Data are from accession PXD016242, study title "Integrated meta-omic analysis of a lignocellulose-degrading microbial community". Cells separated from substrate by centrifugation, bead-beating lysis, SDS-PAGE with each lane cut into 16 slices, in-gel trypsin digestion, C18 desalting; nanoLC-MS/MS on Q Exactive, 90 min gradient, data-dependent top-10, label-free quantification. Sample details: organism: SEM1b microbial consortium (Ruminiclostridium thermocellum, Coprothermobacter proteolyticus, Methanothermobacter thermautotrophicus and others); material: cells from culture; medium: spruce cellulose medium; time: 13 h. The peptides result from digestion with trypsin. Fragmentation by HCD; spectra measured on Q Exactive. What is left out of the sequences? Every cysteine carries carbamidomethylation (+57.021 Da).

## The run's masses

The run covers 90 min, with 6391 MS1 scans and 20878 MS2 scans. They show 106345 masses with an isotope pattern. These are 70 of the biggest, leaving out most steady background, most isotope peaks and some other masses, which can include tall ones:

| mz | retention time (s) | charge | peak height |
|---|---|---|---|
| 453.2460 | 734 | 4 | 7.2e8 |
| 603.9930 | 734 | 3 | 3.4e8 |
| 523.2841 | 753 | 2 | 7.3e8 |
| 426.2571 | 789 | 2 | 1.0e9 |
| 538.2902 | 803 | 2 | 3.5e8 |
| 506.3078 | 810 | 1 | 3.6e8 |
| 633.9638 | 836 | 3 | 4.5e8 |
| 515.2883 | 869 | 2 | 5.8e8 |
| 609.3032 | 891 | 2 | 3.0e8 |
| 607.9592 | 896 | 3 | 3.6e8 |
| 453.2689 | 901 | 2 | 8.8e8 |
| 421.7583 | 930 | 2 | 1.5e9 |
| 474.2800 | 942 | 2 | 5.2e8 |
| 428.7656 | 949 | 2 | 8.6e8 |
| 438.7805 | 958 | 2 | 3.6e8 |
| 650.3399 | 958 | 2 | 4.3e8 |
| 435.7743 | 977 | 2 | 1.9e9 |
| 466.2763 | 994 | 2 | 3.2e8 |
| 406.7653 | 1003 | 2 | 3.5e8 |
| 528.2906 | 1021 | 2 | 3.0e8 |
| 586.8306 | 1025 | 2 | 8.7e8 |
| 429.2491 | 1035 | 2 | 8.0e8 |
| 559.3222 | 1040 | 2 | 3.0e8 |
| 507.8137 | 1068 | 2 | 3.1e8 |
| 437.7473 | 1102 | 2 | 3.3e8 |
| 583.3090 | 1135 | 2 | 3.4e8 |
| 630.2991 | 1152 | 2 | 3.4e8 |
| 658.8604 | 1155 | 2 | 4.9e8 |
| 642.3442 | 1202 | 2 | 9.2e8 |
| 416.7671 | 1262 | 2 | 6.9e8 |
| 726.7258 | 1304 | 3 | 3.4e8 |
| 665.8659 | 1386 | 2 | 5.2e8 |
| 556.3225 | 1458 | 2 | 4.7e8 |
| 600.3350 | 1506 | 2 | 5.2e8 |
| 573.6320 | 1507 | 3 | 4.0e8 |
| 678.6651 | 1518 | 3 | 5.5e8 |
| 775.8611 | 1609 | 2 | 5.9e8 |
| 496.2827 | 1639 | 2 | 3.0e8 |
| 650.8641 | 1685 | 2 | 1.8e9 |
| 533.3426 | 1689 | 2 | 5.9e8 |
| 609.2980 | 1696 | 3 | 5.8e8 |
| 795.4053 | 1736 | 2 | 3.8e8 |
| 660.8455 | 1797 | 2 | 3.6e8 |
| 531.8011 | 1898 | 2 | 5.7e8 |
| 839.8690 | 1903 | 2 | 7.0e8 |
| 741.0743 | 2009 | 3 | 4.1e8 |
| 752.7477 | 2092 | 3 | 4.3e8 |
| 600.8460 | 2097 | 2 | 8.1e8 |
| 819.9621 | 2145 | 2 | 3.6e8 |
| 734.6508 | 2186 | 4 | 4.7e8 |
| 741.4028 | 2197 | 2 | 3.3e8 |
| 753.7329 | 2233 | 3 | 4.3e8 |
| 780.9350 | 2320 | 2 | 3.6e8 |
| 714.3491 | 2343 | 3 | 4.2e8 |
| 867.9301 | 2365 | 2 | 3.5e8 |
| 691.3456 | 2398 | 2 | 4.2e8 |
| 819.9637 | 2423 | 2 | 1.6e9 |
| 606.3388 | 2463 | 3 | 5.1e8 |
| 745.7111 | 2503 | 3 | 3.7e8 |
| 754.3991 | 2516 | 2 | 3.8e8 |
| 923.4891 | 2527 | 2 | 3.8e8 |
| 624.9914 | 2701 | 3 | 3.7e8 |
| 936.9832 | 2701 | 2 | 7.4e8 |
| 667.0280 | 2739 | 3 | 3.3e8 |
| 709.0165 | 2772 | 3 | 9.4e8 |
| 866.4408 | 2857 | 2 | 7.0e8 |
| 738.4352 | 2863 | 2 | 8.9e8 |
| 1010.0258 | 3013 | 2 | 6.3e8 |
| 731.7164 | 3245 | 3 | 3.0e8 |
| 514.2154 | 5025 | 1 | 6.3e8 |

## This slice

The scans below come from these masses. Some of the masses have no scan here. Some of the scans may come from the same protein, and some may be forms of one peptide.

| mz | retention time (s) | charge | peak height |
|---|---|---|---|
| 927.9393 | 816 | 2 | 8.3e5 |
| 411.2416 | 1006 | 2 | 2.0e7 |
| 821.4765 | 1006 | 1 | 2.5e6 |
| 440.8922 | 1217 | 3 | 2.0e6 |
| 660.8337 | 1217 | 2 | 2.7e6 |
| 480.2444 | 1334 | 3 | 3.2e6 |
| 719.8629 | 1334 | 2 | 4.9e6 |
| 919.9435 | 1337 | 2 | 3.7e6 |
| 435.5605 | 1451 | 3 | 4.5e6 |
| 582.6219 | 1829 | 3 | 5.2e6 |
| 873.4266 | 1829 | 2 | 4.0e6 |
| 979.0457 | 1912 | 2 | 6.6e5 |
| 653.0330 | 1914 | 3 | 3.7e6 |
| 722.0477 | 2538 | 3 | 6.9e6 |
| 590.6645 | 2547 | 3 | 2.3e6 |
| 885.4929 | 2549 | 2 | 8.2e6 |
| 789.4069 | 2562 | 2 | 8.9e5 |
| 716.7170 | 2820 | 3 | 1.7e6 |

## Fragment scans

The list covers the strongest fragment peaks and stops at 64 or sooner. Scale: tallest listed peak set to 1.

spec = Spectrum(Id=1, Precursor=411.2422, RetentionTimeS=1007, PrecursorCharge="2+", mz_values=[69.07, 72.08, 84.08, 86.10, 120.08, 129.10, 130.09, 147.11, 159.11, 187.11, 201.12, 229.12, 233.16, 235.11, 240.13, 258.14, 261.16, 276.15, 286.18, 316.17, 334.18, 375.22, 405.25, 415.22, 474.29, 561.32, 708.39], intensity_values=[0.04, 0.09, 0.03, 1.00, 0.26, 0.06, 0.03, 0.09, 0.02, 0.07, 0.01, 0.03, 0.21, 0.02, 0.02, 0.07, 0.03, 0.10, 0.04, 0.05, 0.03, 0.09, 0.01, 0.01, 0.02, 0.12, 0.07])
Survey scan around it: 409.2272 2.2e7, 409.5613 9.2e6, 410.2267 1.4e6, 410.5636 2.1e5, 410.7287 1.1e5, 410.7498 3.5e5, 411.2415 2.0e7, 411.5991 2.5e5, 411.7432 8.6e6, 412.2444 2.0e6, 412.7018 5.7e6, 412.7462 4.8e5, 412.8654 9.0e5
Peak labels: 147.11 y1 +K, 276.15 y2 +E, 375.22 y3 +V, 474.29 y4 +V, 561.32 y5 +S, 708.39 y6 +F, 261.16 b2 +IF, 129.10 y1-H2O, 130.09 y1-NH3, 258.14 y2-H2O, 233.16 a2, 159.11 internal SV-CO, 187.11 internal SV, 201.12 internal VE-CO, 229.12 internal VE, 235.11 internal FS, 286.18 internal SVV, 316.17 internal FSV-H2O, 334.18 internal FSV, 415.22 internal SVVE, 72.08 immonium V, 84.08 immonium K-NH3, 86.10 immonium L/I, 120.08 immonium F
Likeliest peptide: IFSVVEK 0.99
Source protein: Methyl-accepting chemotaxis sensory transducer (Cthe_3156, A3DK72, Acetivibrio thermocellus)

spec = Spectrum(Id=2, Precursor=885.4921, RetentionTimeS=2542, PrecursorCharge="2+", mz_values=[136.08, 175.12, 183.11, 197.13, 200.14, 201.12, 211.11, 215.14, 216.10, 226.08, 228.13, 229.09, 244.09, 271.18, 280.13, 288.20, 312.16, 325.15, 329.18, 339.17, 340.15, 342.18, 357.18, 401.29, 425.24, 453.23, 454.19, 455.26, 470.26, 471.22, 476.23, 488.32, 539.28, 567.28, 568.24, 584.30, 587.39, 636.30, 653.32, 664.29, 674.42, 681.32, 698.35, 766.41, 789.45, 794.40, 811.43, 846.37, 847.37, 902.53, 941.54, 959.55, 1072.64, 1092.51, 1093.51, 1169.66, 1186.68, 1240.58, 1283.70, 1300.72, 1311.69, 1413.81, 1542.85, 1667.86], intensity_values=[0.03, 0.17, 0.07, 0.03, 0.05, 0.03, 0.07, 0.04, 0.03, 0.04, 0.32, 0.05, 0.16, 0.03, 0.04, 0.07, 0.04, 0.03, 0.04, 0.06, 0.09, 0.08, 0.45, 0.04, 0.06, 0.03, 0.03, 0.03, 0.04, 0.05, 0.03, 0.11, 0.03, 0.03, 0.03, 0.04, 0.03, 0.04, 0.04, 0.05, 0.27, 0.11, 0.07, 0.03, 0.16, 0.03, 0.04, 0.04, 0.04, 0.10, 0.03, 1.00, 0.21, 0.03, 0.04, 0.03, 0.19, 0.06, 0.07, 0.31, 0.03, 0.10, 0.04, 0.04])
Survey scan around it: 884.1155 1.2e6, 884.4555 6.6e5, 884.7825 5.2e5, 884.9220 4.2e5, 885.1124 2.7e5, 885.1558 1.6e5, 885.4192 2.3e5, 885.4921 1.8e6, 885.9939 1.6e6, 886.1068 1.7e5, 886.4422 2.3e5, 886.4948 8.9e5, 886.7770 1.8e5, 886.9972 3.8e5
Peak labels: 175.12 y1 +R, 288.20 y2 +L, 401.29 y3 +I, 488.32 y4 +S, 587.39 y5 +V, 674.42 y6 +S, 789.45 y7 +D, 902.53 y8 +L, 959.55 y9 +G, 1072.64 y10 +I, 1186.68 y11 +N, 1300.72 y12 +N, 1413.81 y13 +L, 1542.85 y14 +E, 228.13 b2 +IN, 357.18 b3 +E, 470.26 b4 +L, 584.30 b5 +N, 698.35 b6 +N, 811.43 b7 +I, 271.18 y2-NH3, 941.54 y9-H2O, 1169.66 y11-NH3, 1283.70 y12-NH3, 211.11 b2-NH3, 339.17 b3-H2O, 340.15 b3-NH3, 453.23 b4-NH3, 567.28 b5-NH3, 681.32 b6-NH3, 794.40 b7-NH3, 200.14 a2, 329.18 a3, 183.11 internal SI-H2O, 201.12 internal SI, 216.10 internal NE-CO, 226.08 internal NE-H2O, 229.09 internal NN, 244.09 internal NE, 342.18 internal LNN, 455.26 internal LNNI, 471.22 internal NELN
Likeliest peptide: INELNNIGLDSVSILR 0.99
Source protein: Methyl-accepting chemotaxis sensory transducer (Cthe_3156, A3DK72, Acetivibrio thermocellus)

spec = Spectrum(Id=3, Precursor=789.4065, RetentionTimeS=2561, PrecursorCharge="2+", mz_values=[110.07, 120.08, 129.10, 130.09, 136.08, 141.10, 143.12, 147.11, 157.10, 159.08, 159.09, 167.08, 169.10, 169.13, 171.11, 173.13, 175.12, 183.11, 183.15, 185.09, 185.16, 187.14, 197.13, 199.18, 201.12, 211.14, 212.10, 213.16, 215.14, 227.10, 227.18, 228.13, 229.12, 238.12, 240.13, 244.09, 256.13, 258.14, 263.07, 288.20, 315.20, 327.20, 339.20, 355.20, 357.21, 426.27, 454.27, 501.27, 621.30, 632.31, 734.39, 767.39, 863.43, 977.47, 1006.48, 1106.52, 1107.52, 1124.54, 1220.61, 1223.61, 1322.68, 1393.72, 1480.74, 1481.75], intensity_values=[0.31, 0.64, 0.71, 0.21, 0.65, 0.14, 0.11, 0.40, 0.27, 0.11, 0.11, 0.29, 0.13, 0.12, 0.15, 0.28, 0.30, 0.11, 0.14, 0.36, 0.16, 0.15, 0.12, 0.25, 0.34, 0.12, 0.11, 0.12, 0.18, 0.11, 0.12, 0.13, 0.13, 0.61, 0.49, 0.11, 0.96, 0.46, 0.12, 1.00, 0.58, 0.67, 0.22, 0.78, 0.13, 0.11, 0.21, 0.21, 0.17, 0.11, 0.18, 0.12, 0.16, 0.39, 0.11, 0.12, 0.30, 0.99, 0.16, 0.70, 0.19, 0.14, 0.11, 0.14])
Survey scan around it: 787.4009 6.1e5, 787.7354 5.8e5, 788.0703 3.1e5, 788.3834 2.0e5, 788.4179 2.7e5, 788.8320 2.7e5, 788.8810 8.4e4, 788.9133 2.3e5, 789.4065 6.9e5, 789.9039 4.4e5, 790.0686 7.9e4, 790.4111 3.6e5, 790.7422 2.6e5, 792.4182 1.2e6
Peak labels: 175.12 y1 +R, 288.20 y2 +I, 621.30 y5 +MSD, 734.39 y6 +L, 863.43 y7 +E, 977.47 y8 +N, 1124.54 y9 +F, 1223.61 y10 +V, 1322.68 y11 +V, 1393.72 y12 +A, 1480.74 y13 +S, 185.09 b2 +PS, 256.13 b3 +A, 355.20 b4 +V, 454.27 b5 +V, 1106.52 y9-H2O, 1107.52 y9-NH3, 167.08 b2-H2O, 238.12 b3-H2O, 157.10 a2, 228.13 a3, 327.20 a4, 426.27 a5, 143.12 internal AV-CO, 159.08 internal SA, 171.11 internal AV, 201.12 internal DI-CO, 229.12 internal DI, 240.13 internal SAV-H2O, 244.09 internal NE, 258.14 internal SAV, 357.21 internal SAVV, 120.08 immonium F, 1481.75 y13 13C
Likeliest peptide: PSAVVFNELMSDIR 0.99
Source protein: Methyl-accepting chemotaxis sensory transducer (Cthe_3156, A3DK72, Acetivibrio thermocellus)

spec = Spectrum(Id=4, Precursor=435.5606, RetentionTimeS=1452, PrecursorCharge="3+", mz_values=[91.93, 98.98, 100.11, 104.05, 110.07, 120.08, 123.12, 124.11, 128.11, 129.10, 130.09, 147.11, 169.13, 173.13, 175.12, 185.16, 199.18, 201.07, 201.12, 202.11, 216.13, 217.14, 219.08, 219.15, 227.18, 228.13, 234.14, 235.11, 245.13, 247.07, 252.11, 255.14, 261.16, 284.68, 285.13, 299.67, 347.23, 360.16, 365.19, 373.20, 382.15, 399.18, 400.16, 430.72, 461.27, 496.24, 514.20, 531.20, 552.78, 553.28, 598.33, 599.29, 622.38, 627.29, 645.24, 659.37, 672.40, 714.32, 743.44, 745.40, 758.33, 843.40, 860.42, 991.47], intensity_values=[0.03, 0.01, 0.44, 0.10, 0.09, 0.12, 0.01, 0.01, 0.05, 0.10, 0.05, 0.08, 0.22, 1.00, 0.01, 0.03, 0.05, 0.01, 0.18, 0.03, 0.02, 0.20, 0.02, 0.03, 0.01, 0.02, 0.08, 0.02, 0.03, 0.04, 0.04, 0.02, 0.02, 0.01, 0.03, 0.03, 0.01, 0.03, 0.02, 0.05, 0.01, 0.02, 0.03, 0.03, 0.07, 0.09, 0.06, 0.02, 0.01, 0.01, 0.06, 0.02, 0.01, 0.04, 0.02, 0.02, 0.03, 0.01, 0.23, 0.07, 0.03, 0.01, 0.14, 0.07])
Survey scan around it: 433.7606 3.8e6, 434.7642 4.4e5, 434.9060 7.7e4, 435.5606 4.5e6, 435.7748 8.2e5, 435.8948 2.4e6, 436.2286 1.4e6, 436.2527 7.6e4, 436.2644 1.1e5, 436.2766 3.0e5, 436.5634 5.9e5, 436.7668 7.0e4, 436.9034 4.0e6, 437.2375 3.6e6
Peak labels: 147.11 y1 +K, 234.14 y2 +S, 347.23 y3 +L, 461.27 y4 +N, 598.33 y5 +H, 299.67 y5++, 745.40 y6 +F, 373.20 y6++, 860.42 y7 +D, 430.72 y7++, 991.47 y8 +M, 496.24 y8++, 552.78 y9++ +I, 201.12 b2 +SL, 129.10 y1-H2O, 130.09 y1-NH3, 216.13 y2-H2O, 843.40 y7-NH3, 173.13 a2, 199.18 internal LI-CO, 217.14 internal IM-CO, 219.08 internal MD-CO, 227.18 internal LI, 228.13 internal NL, 245.13 internal IM, 247.07 internal MD, 252.11 internal HN, 285.13 internal FH, 360.16 internal IMD, 365.19 internal HNL, 399.18 internal FHN, 400.16 internal DFH, 514.20 internal DFHN, 531.20 internal MDFH, 104.05 immonium M, 110.07 immonium H, 120.08 immonium F, 553.28 y9++ 13C
Likeliest peptide: SLIMDFHNLSK 0.99
Source protein: Methyl-accepting chemotaxis sensory transducer (Cthe_3156, A3DK72, Acetivibrio thermocellus)

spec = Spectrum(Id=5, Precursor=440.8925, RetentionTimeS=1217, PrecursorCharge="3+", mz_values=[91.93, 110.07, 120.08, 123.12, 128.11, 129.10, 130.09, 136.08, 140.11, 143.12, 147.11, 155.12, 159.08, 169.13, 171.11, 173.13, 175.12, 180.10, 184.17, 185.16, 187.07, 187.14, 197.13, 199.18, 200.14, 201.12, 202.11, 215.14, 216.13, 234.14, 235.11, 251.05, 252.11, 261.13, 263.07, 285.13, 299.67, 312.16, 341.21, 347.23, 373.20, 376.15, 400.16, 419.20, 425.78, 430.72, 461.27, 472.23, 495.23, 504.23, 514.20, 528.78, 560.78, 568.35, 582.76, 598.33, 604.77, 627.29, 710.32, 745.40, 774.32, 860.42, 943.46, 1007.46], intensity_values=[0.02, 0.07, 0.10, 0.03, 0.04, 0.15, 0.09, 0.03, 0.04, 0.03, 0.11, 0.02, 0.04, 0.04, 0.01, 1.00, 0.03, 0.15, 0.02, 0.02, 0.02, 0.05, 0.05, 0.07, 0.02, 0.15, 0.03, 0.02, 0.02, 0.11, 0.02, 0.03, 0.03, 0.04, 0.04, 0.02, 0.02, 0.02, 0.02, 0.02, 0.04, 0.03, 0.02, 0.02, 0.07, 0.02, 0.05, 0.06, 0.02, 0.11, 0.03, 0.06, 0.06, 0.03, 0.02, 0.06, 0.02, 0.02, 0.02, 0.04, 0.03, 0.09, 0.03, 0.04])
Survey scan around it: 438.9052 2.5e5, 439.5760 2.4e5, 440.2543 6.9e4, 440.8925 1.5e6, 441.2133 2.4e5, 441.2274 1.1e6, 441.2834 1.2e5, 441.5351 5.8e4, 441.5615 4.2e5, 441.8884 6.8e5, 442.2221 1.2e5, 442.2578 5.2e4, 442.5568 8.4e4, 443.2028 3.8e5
Compared with scan 4, the neutral mass is about 16.00 Da heavier. Shared peaks include scan 4's y3, y4, y5, y5++, y6, y6++, y7 and y7++. Shifted by that mass, divided by the ion's charge: scan 4's y8 to 1007.46, y8++ to 504.23, y9++ to 560.78.
Peak labels: 147.11 y1 +K, 234.14 y2 +S, 347.23 y3 +L, 461.27 y4 +N, 598.33 y5 +H, 299.67 y5++, 745.40 y6 +F, 373.20 y6++, 860.42 y7 +D, 430.72 y7++, 1007.46 y8 +M[+15.9949], 504.23 y8++, 560.78 y9++ +I, 201.12 b2 +SL, 129.10 y1-H2O, 130.09 y1-NH3, 216.13 y2-H2O, 943.46 y8-CH4SO, 472.23 y8-CH4SO++, 495.23 y8-H2O++, 528.78 y9-CH4SO++, 173.13 a2, 252.11 internal HN, 261.13 internal IM[+15.9949], 263.07 internal M[+15.9949]D, 285.13 internal FH, 376.15 internal IM[+15.9949]D, 400.16 internal DFH, 514.20 internal DFHN, 110.07 immonium H, 120.08 immonium F
Likeliest peptide: SLIM[+15.9949]DFHNLSK 0.99
Source protein: Methyl-accepting chemotaxis sensory transducer (Cthe_3156, A3DK72, Acetivibrio thermocellus)

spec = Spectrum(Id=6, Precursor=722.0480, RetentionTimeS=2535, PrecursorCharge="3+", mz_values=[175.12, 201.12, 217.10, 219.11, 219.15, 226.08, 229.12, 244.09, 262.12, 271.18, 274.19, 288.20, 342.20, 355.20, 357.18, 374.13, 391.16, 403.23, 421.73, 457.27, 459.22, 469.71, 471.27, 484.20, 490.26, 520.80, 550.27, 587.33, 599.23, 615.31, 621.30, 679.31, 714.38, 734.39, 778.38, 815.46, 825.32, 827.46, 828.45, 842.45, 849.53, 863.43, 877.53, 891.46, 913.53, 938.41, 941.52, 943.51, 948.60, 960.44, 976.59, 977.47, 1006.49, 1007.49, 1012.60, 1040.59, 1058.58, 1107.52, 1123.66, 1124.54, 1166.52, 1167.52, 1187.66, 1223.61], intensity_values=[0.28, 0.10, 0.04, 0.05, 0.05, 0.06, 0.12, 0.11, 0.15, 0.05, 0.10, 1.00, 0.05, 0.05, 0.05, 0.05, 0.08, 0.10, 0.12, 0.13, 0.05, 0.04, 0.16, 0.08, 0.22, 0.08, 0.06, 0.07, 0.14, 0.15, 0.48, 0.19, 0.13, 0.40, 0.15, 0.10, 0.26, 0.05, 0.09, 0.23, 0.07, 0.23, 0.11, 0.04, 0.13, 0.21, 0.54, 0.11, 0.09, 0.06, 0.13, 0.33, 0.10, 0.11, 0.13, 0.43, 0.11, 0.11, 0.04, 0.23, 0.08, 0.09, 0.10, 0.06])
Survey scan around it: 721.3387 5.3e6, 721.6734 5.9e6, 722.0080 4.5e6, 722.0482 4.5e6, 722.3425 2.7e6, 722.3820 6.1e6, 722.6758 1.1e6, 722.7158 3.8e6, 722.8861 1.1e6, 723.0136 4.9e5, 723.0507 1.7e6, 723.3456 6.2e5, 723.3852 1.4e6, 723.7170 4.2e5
Relative to scan 3, the neutral mass is about 586.32 Da heavier. Shared peaks include that scan's y1, y2, y5, y6, y7, y8, y9 and y10. Shifted by that mass: that scan's b3 to 842.45 (b8 here), b4 to 941.52 (b9 here), b5 to 1040.59 (b10 here).
Peak labels: 175.12 y1 +R, 288.20 y2 +I, 403.23 y3 +D, 490.26 y4 +S, 621.30 y5 +M, 734.39 y6 +L, 863.43 y7 +E, 977.47 y8 +N, 1124.54 y9 +F, 1223.61 y10 +V, 587.33 b5, 842.45 b8 +PSA, 421.73 b8++, 941.52 b9 +V, 471.27 b9++, 1040.59 b10 +V, 520.80 b10++, 1187.66 b11 +F, 271.18 y2-NH3, 960.44 y8-NH3, 1107.52 y9-NH3, 877.53 b9-CH4SO, 976.59 b10-CH4SO, 1123.66 b11-CH4SO, 913.53 a9, 1012.60 a10, 201.12 internal DI-CO, 226.08 internal NE-H2O, 229.12 internal DI, 244.09 internal NE, 262.12 internal FN, 355.20 internal PSAV, 357.18 internal NEL, 391.16 internal FNE
Likeliest peptide: LGM[+15.9949]LRPSAVVFNELMSDIR 0.99
Source protein: Methyl-accepting chemotaxis sensory transducer (Cthe_3156, A3DK72, Acetivibrio thermocellus)

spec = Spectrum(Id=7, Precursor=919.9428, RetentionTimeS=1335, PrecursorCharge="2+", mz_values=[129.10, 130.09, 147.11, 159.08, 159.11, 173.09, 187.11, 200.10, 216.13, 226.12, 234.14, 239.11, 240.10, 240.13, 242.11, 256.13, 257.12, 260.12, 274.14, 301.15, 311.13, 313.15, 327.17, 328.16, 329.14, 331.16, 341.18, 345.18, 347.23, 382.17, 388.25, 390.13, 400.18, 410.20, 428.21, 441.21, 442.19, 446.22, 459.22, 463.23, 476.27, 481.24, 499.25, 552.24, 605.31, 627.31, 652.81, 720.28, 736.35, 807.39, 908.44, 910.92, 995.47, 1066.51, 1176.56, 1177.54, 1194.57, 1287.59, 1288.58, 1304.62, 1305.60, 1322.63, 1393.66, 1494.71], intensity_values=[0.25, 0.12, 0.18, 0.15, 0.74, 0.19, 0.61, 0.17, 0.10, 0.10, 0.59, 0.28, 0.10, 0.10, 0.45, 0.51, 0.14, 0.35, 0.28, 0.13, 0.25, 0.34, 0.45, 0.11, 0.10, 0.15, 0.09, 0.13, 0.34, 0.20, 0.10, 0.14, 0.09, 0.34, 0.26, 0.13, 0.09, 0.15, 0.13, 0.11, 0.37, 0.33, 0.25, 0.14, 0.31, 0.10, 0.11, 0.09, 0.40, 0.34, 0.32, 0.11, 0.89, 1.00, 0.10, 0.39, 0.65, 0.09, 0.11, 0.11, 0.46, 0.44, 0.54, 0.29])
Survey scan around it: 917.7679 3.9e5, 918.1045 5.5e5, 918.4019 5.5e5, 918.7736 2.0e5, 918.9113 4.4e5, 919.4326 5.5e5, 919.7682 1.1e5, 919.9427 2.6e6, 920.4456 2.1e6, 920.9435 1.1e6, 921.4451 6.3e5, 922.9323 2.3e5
Peak labels: 147.11 y1 +K, 234.14 y2 +S, 347.23 y3 +I, 476.27 y4 +E, 605.31 y5 +E, 736.35 y6 +M, 807.39 y7 +A, 908.44 y8 +T, 995.47 y9 +S, 1066.51 y10 +A, 1194.57 y11 +Q, 1322.63 y12 +Q, 1393.66 y13 +A, 1494.71 y14 +T, 187.11 b2 +SV, 274.14 b3 +S, 345.18 b4 +A, 446.22 b5 +T, 129.10 y1-H2O, 130.09 y1-NH3, 216.13 y2-H2O, 1176.56 y11-H2O, 1177.54 y11-NH3, 1304.62 y12-H2O, 1305.60 y12-NH3, 652.81 y12-H2O++, 256.13 b3-H2O, 327.17 b4-H2O, 428.21 b5-H2O, 499.25 b6-H2O, 627.31 b7-H2O, 159.11 a2, 159.08 internal SA, 173.09 internal AT, 200.10 internal AQ, 242.11 internal SAT-H2O, 257.12 internal QQ, 260.12 internal SAT, 301.15 internal TAQ, 328.16 internal AQQ, 331.16 internal SATA, 390.13 internal MEE
Likeliest peptide: SVSATAQQASTAMEEISK 0.99
Source protein: Methyl-accepting chemotaxis sensory transducer (Cthe_3156, A3DK72, Acetivibrio thermocellus)

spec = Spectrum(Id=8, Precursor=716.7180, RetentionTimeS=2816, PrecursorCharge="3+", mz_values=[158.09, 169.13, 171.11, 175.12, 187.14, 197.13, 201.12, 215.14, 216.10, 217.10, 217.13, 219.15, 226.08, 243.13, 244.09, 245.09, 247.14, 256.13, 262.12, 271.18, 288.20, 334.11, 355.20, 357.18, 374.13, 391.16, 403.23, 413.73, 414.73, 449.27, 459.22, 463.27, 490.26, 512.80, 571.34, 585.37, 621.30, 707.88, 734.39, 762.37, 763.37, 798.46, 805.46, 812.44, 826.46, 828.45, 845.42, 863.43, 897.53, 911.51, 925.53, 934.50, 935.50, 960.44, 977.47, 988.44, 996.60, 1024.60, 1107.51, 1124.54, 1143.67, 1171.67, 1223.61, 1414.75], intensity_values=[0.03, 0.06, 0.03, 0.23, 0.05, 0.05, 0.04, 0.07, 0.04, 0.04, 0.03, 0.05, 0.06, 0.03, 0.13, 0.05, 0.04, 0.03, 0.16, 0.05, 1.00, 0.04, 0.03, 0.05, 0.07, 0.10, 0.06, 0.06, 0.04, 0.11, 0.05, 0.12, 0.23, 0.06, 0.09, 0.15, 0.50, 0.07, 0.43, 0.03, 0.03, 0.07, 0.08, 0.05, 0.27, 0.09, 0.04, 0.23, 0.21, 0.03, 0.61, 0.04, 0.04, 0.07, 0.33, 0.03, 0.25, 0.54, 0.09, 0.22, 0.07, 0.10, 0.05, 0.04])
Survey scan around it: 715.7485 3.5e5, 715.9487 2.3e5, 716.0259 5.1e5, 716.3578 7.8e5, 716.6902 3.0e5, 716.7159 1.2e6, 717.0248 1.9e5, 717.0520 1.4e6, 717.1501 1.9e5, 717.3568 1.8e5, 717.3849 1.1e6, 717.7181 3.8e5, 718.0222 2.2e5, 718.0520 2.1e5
Compared with scan 6, this peptide measures about 15.99 Da lighter. Recurring here: that scan's y3, y4, y5, y6, y7, y8, y9 and y10. Shifted by that mass, divided by the ion's charge: scan 6's b5 to 571.34, b8 to 826.46, b8++ to 413.73, b9 to 925.53, b9++ to 463.27.
Peak labels: 175.12 y1 +R, 288.20 y2 +I, 403.23 y3 +D, 490.26 y4 +S, 621.30 y5 +M, 734.39 y6 +L, 863.43 y7 +E, 977.47 y8 +N, 1124.54 y9 +F, 1223.61 y10 +V, 171.11 b2 +LG, 571.34 b5 +MLR, 826.46 b8 +PSA, 413.73 b8++, 925.53 b9 +V, 463.27 b9++, 1024.60 b10 +V, 512.80 b10++, 1171.67 b11 +F, 1414.75 b13 +NE, 707.88 b13++, 158.09 y1-NH3, 271.18 y2-NH3, 845.42 y7-H2O, 960.44 y8-NH3, 1107.51 y9-NH3, 798.46 a8, 897.53 a9, 996.60 a10, 1143.67 a11, 215.14 internal EL-CO, 216.10 internal NE-CO, 219.15 internal VF-CO, 226.08 internal NE-H2O, 243.13 internal EL, 244.09 internal NE, 247.14 internal VF, 256.13 internal PSA, 262.12 internal FN, 334.11 internal MSD, 355.20 internal PSAV, 357.18 internal NEL, 391.16 internal FNE
Likeliest peptide: LGMLRPSAVVFNELMSDIR 0.99
Source protein: Methyl-accepting chemotaxis sensory transducer (Cthe_3156, A3DK72, Acetivibrio thermocellus)
Another precursor seems to contribute: KDFEELFTAMEGYPVTIR/3 at m/z 716.03, with 585.37 y5, 762.37 b6, 805.46 y7, 934.50 y8

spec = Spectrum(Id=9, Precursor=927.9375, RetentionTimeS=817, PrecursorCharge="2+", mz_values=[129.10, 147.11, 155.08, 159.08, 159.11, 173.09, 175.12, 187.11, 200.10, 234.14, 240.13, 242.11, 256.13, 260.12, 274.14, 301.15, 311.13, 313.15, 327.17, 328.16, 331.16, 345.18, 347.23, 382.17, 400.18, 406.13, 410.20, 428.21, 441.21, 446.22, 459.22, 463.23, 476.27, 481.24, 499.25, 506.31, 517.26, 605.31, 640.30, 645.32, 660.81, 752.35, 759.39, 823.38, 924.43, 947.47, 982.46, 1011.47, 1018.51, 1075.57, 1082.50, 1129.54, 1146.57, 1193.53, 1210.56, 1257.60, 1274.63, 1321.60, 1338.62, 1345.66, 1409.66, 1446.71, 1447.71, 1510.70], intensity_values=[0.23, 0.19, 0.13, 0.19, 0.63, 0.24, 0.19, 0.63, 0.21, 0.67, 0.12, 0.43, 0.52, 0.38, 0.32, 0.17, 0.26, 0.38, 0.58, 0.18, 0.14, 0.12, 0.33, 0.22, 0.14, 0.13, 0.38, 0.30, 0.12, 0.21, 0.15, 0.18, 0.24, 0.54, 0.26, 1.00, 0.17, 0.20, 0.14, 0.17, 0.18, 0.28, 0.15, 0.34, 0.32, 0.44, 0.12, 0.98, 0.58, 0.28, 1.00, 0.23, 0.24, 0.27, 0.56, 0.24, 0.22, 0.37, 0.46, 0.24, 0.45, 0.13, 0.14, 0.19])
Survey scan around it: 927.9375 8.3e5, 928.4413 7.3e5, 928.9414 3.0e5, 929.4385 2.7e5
Relative to scan 7, the neutral mass is about 15.99 Da heavier. Recurring here: scan 7's b3, b4, b5, y1, y2, y3, y4 and y5. Shifted by that mass: that scan's y6 to 752.35, y7 to 823.38, y8 to 924.43, y9 to 1011.47, y10 to 1082.50.
Peak labels: 147.11 y1 +K, 234.14 y2 +S, 347.23 y3 +I, 476.27 y4 +E, 605.31 y5 +E, 752.35 y6 +M[+15.9949], 823.38 y7 +A, 924.43 y8 +T, 1011.47 y9 +S, 1082.50 y10 +A, 1210.56 y11 +Q, 1338.62 y12 +Q, 1409.66 y13 +A, 1510.70 y14 +T, 187.11 b2 +SV, 274.14 b3 +S, 345.18 b4 +A, 446.22 b5 +T, 517.26 b6 +A, 645.32 b7 +Q, 129.10 y1-H2O, 759.39 y7-CH4SO, 947.47 y9-CH4SO, 1018.51 y10-CH4SO, 1146.57 y11-CH4SO, 1193.53 y11-NH3, 1274.63 y12-CH4SO, 1321.60 y12-NH3, 660.81 y12-H2O++, 1345.66 y13-CH4SO, 1446.71 y14-CH4SO, 256.13 b3-H2O, 327.17 b4-H2O, 428.21 b5-H2O, 499.25 b6-H2O, 159.11 a2, 155.08 internal AT-H2O, 159.08 internal SA, 173.09 internal AT, 200.10 internal AQ, 242.11 internal SAT-H2O, 260.12 internal SAT, 301.15 internal TAQ, 328.16 internal AQQ, 331.16 internal SATA, 406.13 internal M[+15.9949]EE, 1447.71 y14-CH4SO 13C
Likeliest peptide: SVSATAQQASTAM[+15.9949]EEISK 0.99
Source protein: Methyl-accepting chemotaxis sensory transducer (Cthe_3156, A3DK72, Acetivibrio thermocellus)

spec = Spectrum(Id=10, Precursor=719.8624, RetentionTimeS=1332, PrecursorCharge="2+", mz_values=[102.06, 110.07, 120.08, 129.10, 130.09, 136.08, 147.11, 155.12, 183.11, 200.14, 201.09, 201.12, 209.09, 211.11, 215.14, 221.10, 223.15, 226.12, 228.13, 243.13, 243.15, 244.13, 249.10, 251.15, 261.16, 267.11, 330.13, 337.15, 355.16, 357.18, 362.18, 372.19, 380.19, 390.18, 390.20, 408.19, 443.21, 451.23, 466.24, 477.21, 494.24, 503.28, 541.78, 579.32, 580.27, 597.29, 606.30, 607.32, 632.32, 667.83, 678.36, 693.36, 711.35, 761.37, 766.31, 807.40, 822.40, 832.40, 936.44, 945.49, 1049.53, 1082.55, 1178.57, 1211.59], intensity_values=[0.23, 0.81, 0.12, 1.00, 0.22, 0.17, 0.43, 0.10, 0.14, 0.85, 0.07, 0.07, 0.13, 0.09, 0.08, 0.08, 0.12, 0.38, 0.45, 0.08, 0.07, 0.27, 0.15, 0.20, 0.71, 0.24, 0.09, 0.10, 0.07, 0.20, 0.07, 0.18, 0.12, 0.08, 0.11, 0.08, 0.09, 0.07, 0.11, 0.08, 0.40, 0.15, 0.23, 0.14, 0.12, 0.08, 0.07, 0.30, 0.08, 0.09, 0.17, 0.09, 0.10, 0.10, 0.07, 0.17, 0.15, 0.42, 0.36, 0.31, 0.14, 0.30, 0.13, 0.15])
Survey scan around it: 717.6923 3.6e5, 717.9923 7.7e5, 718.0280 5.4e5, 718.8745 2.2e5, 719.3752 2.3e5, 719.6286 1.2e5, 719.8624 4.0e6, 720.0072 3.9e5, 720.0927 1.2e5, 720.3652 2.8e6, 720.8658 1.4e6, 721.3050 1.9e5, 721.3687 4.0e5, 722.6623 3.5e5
Peak labels: 147.11 y1 +K, 261.16 y2 +N, 390.20 y3 +E, 503.28 y4 +L, 632.32 y5 +E, 761.37 y6 +E, 832.40 y7 +A, 945.49 y8 +L, 1082.55 y9 +H, 541.78 y9++, 1211.59 y10 +E, 606.30 y10++, 228.13 b2 +NL, 357.18 b3 +E, 494.24 b4 +H, 607.32 b5 +L, 678.36 b6 +A, 807.40 b7 +E, 936.44 b8 +E, 1049.53 b9 +L, 1178.57 b10 +E, 129.10 y1-H2O, 130.09 y1-NH3, 243.15 y2-H2O, 244.13 y2-NH3, 372.19 y3-H2O, 597.29 y10-H2O++, 211.11 b2-NH3, 477.21 b4-NH3, 200.14 a2, 466.24 a4, 579.32 a5, 711.35 p-NH3++, 201.09 internal AE, 215.14 internal LE-CO, 223.15 internal HL-CO, 243.13 internal LE, 249.10 internal EH-H2O, 251.15 internal HL, 267.11 internal EH, 330.13 internal AEE, 362.18 internal LEH-H2O, 380.19 internal LEH, 443.21 internal LAEE, 451.23 internal EHLA, 102.06 immonium E, 110.07 immonium H
Likeliest peptide: NLEHLAEELENK 0.99
Source protein: Methyl-accepting chemotaxis sensory transducer (Cthe_3156, A3DK72, Acetivibrio thermocellus)

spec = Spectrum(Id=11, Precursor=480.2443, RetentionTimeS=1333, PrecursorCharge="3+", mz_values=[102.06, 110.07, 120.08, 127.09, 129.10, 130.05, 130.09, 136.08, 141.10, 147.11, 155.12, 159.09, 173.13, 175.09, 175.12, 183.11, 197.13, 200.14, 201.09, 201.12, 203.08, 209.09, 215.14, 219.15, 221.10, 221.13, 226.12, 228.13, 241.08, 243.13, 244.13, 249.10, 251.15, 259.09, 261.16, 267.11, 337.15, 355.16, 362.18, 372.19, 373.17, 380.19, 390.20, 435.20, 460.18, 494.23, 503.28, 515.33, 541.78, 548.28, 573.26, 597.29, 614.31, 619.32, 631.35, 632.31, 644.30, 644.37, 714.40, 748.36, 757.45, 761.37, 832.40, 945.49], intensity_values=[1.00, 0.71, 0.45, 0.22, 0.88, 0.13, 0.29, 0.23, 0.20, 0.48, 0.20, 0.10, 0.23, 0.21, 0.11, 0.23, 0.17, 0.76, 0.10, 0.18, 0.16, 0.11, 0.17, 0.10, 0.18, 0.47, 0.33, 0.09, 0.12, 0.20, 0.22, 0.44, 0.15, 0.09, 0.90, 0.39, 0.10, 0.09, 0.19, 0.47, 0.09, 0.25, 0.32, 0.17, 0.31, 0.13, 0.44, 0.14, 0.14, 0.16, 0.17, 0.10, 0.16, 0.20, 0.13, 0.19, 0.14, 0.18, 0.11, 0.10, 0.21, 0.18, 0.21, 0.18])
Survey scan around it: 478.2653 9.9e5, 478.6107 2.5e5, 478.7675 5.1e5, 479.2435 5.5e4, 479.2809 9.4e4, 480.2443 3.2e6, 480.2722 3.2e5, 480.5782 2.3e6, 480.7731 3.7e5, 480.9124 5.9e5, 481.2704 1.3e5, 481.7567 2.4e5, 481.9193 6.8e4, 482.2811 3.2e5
The same neutral mass as scan 10, in a different charge state and at about the same time. Recurring here: that scan's y1, y2, y3, y4, y6, y7, y8 and y9++.
Peak labels: 147.11 y1 +K, 261.16 y2 +N, 390.20 y3 +E, 503.28 y4 +L, 761.37 y6 +EE, 832.40 y7 +A, 945.49 y8 +L, 541.78 y9++ +H, 228.13 b2 +NL, 494.23 b4 +EH, 129.10 y1-H2O, 130.09 y1-NH3, 244.13 y2-NH3, 372.19 y3-H2O, 373.17 y3-NH3, 614.31 y5-H2O, 597.29 y10-H2O++, 200.14 a2, 362.18 internal LEH-H2O, 380.19 internal LEH, 102.06 immonium E, 110.07 immonium H
Likeliest peptide: NLEHLAEELENK 0.99
Source protein: Methyl-accepting chemotaxis sensory transducer (Cthe_3156, A3DK72, Acetivibrio thermocellus)

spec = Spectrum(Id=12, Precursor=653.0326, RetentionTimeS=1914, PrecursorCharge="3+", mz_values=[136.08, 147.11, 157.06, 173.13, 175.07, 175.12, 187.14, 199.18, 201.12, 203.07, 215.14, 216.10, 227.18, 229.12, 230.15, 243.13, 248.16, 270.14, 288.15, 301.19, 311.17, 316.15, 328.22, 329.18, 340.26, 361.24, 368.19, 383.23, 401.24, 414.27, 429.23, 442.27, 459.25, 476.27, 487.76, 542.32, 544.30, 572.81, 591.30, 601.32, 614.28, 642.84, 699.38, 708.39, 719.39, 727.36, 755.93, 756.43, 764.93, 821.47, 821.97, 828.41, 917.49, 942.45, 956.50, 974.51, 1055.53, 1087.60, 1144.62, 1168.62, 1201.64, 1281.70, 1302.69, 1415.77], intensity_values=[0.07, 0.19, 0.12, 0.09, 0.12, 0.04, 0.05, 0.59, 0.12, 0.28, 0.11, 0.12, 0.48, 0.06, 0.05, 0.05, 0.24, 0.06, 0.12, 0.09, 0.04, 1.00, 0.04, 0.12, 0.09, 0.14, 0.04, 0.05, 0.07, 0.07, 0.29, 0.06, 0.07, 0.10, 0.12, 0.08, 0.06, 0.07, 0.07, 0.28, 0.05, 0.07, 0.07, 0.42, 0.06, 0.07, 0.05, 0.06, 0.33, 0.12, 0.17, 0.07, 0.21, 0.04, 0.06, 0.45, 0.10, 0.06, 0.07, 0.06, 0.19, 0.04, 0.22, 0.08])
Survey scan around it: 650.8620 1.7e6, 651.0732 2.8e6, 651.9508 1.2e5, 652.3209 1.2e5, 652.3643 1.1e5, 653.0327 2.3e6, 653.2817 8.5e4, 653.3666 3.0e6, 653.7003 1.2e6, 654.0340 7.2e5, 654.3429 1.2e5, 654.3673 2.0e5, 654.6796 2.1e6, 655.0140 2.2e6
Peak labels: 147.11 y1 +K, 248.16 y2 +T, 361.24 y3 +L, 476.27 y4 +D, 591.30 y5 +D, 719.39 y6 +K, 917.49 y8 +PT, 459.25 y8++, 974.51 y9 +G, 487.76 y9++, 1087.60 y10 +L, 544.30 y10++, 1144.62 y11 +G, 572.81 y11++, 1201.64 y12 +G, 601.32 y12++, 1302.69 y13 +T, 1415.77 y14 +L, 708.39 y14++, 764.93 y15++ +I, 821.47 y16++ +I, 203.07 b2 +SD, 316.15 b3 +I, 429.23 b4 +I, 542.32 b5 +I, 230.15 y2-H2O, 956.50 y9-H2O, 642.84 y13-H2O++, 699.38 y14-H2O++, 755.93 y15-H2O++, 175.07 a2, 288.15 a3, 401.24 a4, 187.14 internal LT-CO, 199.18 internal II-CO, 201.12 internal DI-CO, 215.14 internal LT, 216.10 internal TGG, 227.18 internal II, 229.12 internal DI, 328.22 internal ILT, 329.18 internal LTGG, 340.26 internal III, 756.43 y15-H2O++ 13C, 821.97 y16++ 13C
Likeliest peptide: SDIIILTGGLGPTKDDLTK 0.99
Source protein: Putative competence-damage inducible protein (cinA, F4LUA5, Tepidanaerobacter acetatoxydans)

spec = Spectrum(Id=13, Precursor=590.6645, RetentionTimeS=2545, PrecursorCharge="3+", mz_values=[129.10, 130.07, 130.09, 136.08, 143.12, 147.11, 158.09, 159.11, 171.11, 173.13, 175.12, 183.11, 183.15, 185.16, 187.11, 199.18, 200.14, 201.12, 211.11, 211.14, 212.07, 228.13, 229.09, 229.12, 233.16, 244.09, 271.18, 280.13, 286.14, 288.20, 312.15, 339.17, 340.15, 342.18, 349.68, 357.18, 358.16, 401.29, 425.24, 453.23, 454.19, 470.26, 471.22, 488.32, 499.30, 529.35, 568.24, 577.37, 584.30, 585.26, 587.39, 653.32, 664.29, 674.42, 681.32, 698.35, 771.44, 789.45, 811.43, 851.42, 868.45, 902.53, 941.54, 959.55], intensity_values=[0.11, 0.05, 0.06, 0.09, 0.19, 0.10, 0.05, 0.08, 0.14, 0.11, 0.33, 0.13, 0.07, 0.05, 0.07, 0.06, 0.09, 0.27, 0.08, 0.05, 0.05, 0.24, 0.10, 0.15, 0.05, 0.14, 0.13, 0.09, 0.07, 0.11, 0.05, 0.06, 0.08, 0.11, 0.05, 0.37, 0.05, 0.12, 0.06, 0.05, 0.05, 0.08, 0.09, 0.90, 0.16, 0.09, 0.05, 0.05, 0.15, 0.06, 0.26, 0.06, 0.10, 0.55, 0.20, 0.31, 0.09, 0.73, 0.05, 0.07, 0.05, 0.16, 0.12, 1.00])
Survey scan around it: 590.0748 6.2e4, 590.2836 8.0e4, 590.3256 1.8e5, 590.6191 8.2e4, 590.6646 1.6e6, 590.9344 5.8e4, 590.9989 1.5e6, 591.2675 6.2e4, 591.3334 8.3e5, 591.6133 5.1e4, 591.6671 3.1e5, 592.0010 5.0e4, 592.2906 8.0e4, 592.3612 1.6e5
Same neutral mass as scan 2, at another charge and at about the same time. Recurring here: scan 2's y2, y3, y4, y5, y6, y7, y8 and y9.
Peak labels: 175.12 y1 +R, 288.20 y2 +L, 401.29 y3 +I, 488.32 y4 +S, 587.39 y5 +V, 674.42 y6 +S, 789.45 y7 +D, 902.53 y8 +L, 959.55 y9 +G, 228.13 b2 +IN, 357.18 b3 +E, 470.26 b4 +L, 584.30 b5 +N, 698.35 b6 +N, 811.43 b7 +I, 868.45 b8 +G, 158.09 y1-NH3, 271.18 y2-NH3, 771.44 y7-H2O, 941.54 y9-H2O, 211.11 b2-NH3, 339.17 b3-H2O, 340.15 b3-NH3, 453.23 b4-NH3, 681.32 b6-NH3, 851.42 b8-NH3, 200.14 a2, 143.12 internal IG-CO, 159.11 internal SV-CO, 171.11 internal IG, 173.13 internal SI-CO, 183.11 internal SI-H2O, 187.11 internal SV, 201.12 internal SI, 229.09 internal NN, 229.12 internal LD, 244.09 internal NE, 286.14 internal GLD, 342.18 internal LNN, 471.22 internal NELN
Likeliest peptide: INELNNIGLDSVSILR 0.99
Source protein: Methyl-accepting chemotaxis sensory transducer (Cthe_3156, A3DK72, Acetivibrio thermocellus)

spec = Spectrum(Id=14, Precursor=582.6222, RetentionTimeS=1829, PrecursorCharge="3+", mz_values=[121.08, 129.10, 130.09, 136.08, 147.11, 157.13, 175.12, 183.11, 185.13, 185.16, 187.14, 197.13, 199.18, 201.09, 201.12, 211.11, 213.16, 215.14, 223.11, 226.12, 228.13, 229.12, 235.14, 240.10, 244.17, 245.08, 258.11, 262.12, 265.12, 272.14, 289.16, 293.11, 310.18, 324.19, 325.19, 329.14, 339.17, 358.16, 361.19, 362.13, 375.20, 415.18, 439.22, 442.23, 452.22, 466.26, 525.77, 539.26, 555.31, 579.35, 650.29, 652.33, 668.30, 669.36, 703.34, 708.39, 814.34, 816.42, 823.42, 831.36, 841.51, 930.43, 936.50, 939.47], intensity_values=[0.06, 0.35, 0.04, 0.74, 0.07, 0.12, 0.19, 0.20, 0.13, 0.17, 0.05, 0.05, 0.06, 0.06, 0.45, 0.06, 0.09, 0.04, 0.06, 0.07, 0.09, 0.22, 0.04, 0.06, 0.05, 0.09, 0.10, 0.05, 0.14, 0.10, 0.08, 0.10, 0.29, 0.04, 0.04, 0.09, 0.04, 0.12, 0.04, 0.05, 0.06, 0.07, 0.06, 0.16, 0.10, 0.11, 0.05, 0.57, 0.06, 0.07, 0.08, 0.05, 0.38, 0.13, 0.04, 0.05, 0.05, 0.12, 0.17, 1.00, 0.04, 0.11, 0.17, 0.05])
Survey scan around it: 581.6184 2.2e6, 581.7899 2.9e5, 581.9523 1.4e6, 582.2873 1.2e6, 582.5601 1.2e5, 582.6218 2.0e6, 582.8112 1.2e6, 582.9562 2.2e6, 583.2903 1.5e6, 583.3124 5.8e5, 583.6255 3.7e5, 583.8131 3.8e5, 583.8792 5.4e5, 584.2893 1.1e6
Peak labels: 175.12 y1 +R, 289.16 y2 +N, 452.22 y3 +Y, 539.26 y4 +S, 668.30 y5 +E, 831.36 y6 +Y, 930.43 y7 +V, 185.13 b2 +LA, 442.23 b4 +EQ, 555.31 b5 +I, 669.36 b6 +N, 816.42 b7 +F, 272.14 y2-NH3, 650.29 y5-H2O, 814.34 y6-NH3, 652.33 b6-NH3, 157.13 a2, 201.09 internal AE, 228.13 internal IN, 240.10 internal EQ-H2O, 258.11 internal EQ, 262.12 internal NF, 265.12 internal YE-CO, 293.11 internal YE, 329.14 internal AEQ, 361.19 internal NFV, 375.20 internal INF, 136.08 immonium Y
Likeliest peptide: LAEQINFVYESYNR 0.99
Source protein: Methyl-accepting chemotaxis sensory transducer (Cthe_3156, A3DK72, Acetivibrio thermocellus)

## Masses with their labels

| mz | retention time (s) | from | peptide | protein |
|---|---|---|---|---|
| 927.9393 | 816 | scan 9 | SVSATAQQASTAM[+15.9949]EEISK | Methyl-accepting chemotaxis sensory transducer (A3DK72) |
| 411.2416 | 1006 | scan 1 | IFSVVEK | Methyl-accepting chemotaxis sensory transducer (A3DK72) |
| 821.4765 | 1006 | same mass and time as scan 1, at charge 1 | IFSVVEK | Methyl-accepting chemotaxis sensory transducer (A3DK72) |
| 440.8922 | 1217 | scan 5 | SLIM[+15.9949]DFHNLSK | Methyl-accepting chemotaxis sensory transducer (A3DK72) |
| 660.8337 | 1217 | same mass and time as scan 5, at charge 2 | SLIM[+15.9949]DFHNLSK | Methyl-accepting chemotaxis sensory transducer (A3DK72) |
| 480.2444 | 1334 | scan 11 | NLEHLAEELENK | Methyl-accepting chemotaxis sensory transducer (A3DK72) |
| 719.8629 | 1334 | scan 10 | NLEHLAEELENK | Methyl-accepting chemotaxis sensory transducer (A3DK72) |
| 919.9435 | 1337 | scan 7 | SVSATAQQASTAMEEISK | Methyl-accepting chemotaxis sensory transducer (A3DK72) |
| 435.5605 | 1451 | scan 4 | SLIMDFHNLSK | Methyl-accepting chemotaxis sensory transducer (A3DK72) |
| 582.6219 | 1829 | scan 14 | LAEQINFVYESYNR | Methyl-accepting chemotaxis sensory transducer (A3DK72) |
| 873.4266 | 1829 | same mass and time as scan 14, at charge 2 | LAEQINFVYESYNR | Methyl-accepting chemotaxis sensory transducer (A3DK72) |
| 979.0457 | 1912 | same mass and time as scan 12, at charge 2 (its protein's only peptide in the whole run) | SDIIILTGGLGPTKDDLTK | cinA (rests on one peptide) |
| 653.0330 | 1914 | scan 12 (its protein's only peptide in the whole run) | SDIIILTGGLGPTKDDLTK | cinA (rests on one peptide) |
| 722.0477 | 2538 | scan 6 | LGM[+15.9949]LRPSAVVFNELMSDIR | Methyl-accepting chemotaxis sensory transducer (A3DK72) |
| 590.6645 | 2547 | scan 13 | INELNNIGLDSVSILR | Methyl-accepting chemotaxis sensory transducer (A3DK72) |
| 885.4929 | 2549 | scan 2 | INELNNIGLDSVSILR | Methyl-accepting chemotaxis sensory transducer (A3DK72) |
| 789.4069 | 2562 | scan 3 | PSAVVFNELMSDIR | Methyl-accepting chemotaxis sensory transducer (A3DK72) |
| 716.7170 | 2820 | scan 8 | LGMLRPSAVVFNELMSDIR | Methyl-accepting chemotaxis sensory transducer (A3DK72) |

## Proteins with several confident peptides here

- Scans 1, 2, 3, 4, 5, 6, 7, 8, 9, 10, 11, 13 and 14: 8 peptides of Methyl-accepting chemotaxis sensory transducer (Cthe_3156, A3DK72, Acetivibrio thermocellus). These scans cover residues 88-117, 125-142, 168-181, 189-204, 217-223 and 398-409 of its 416 residues.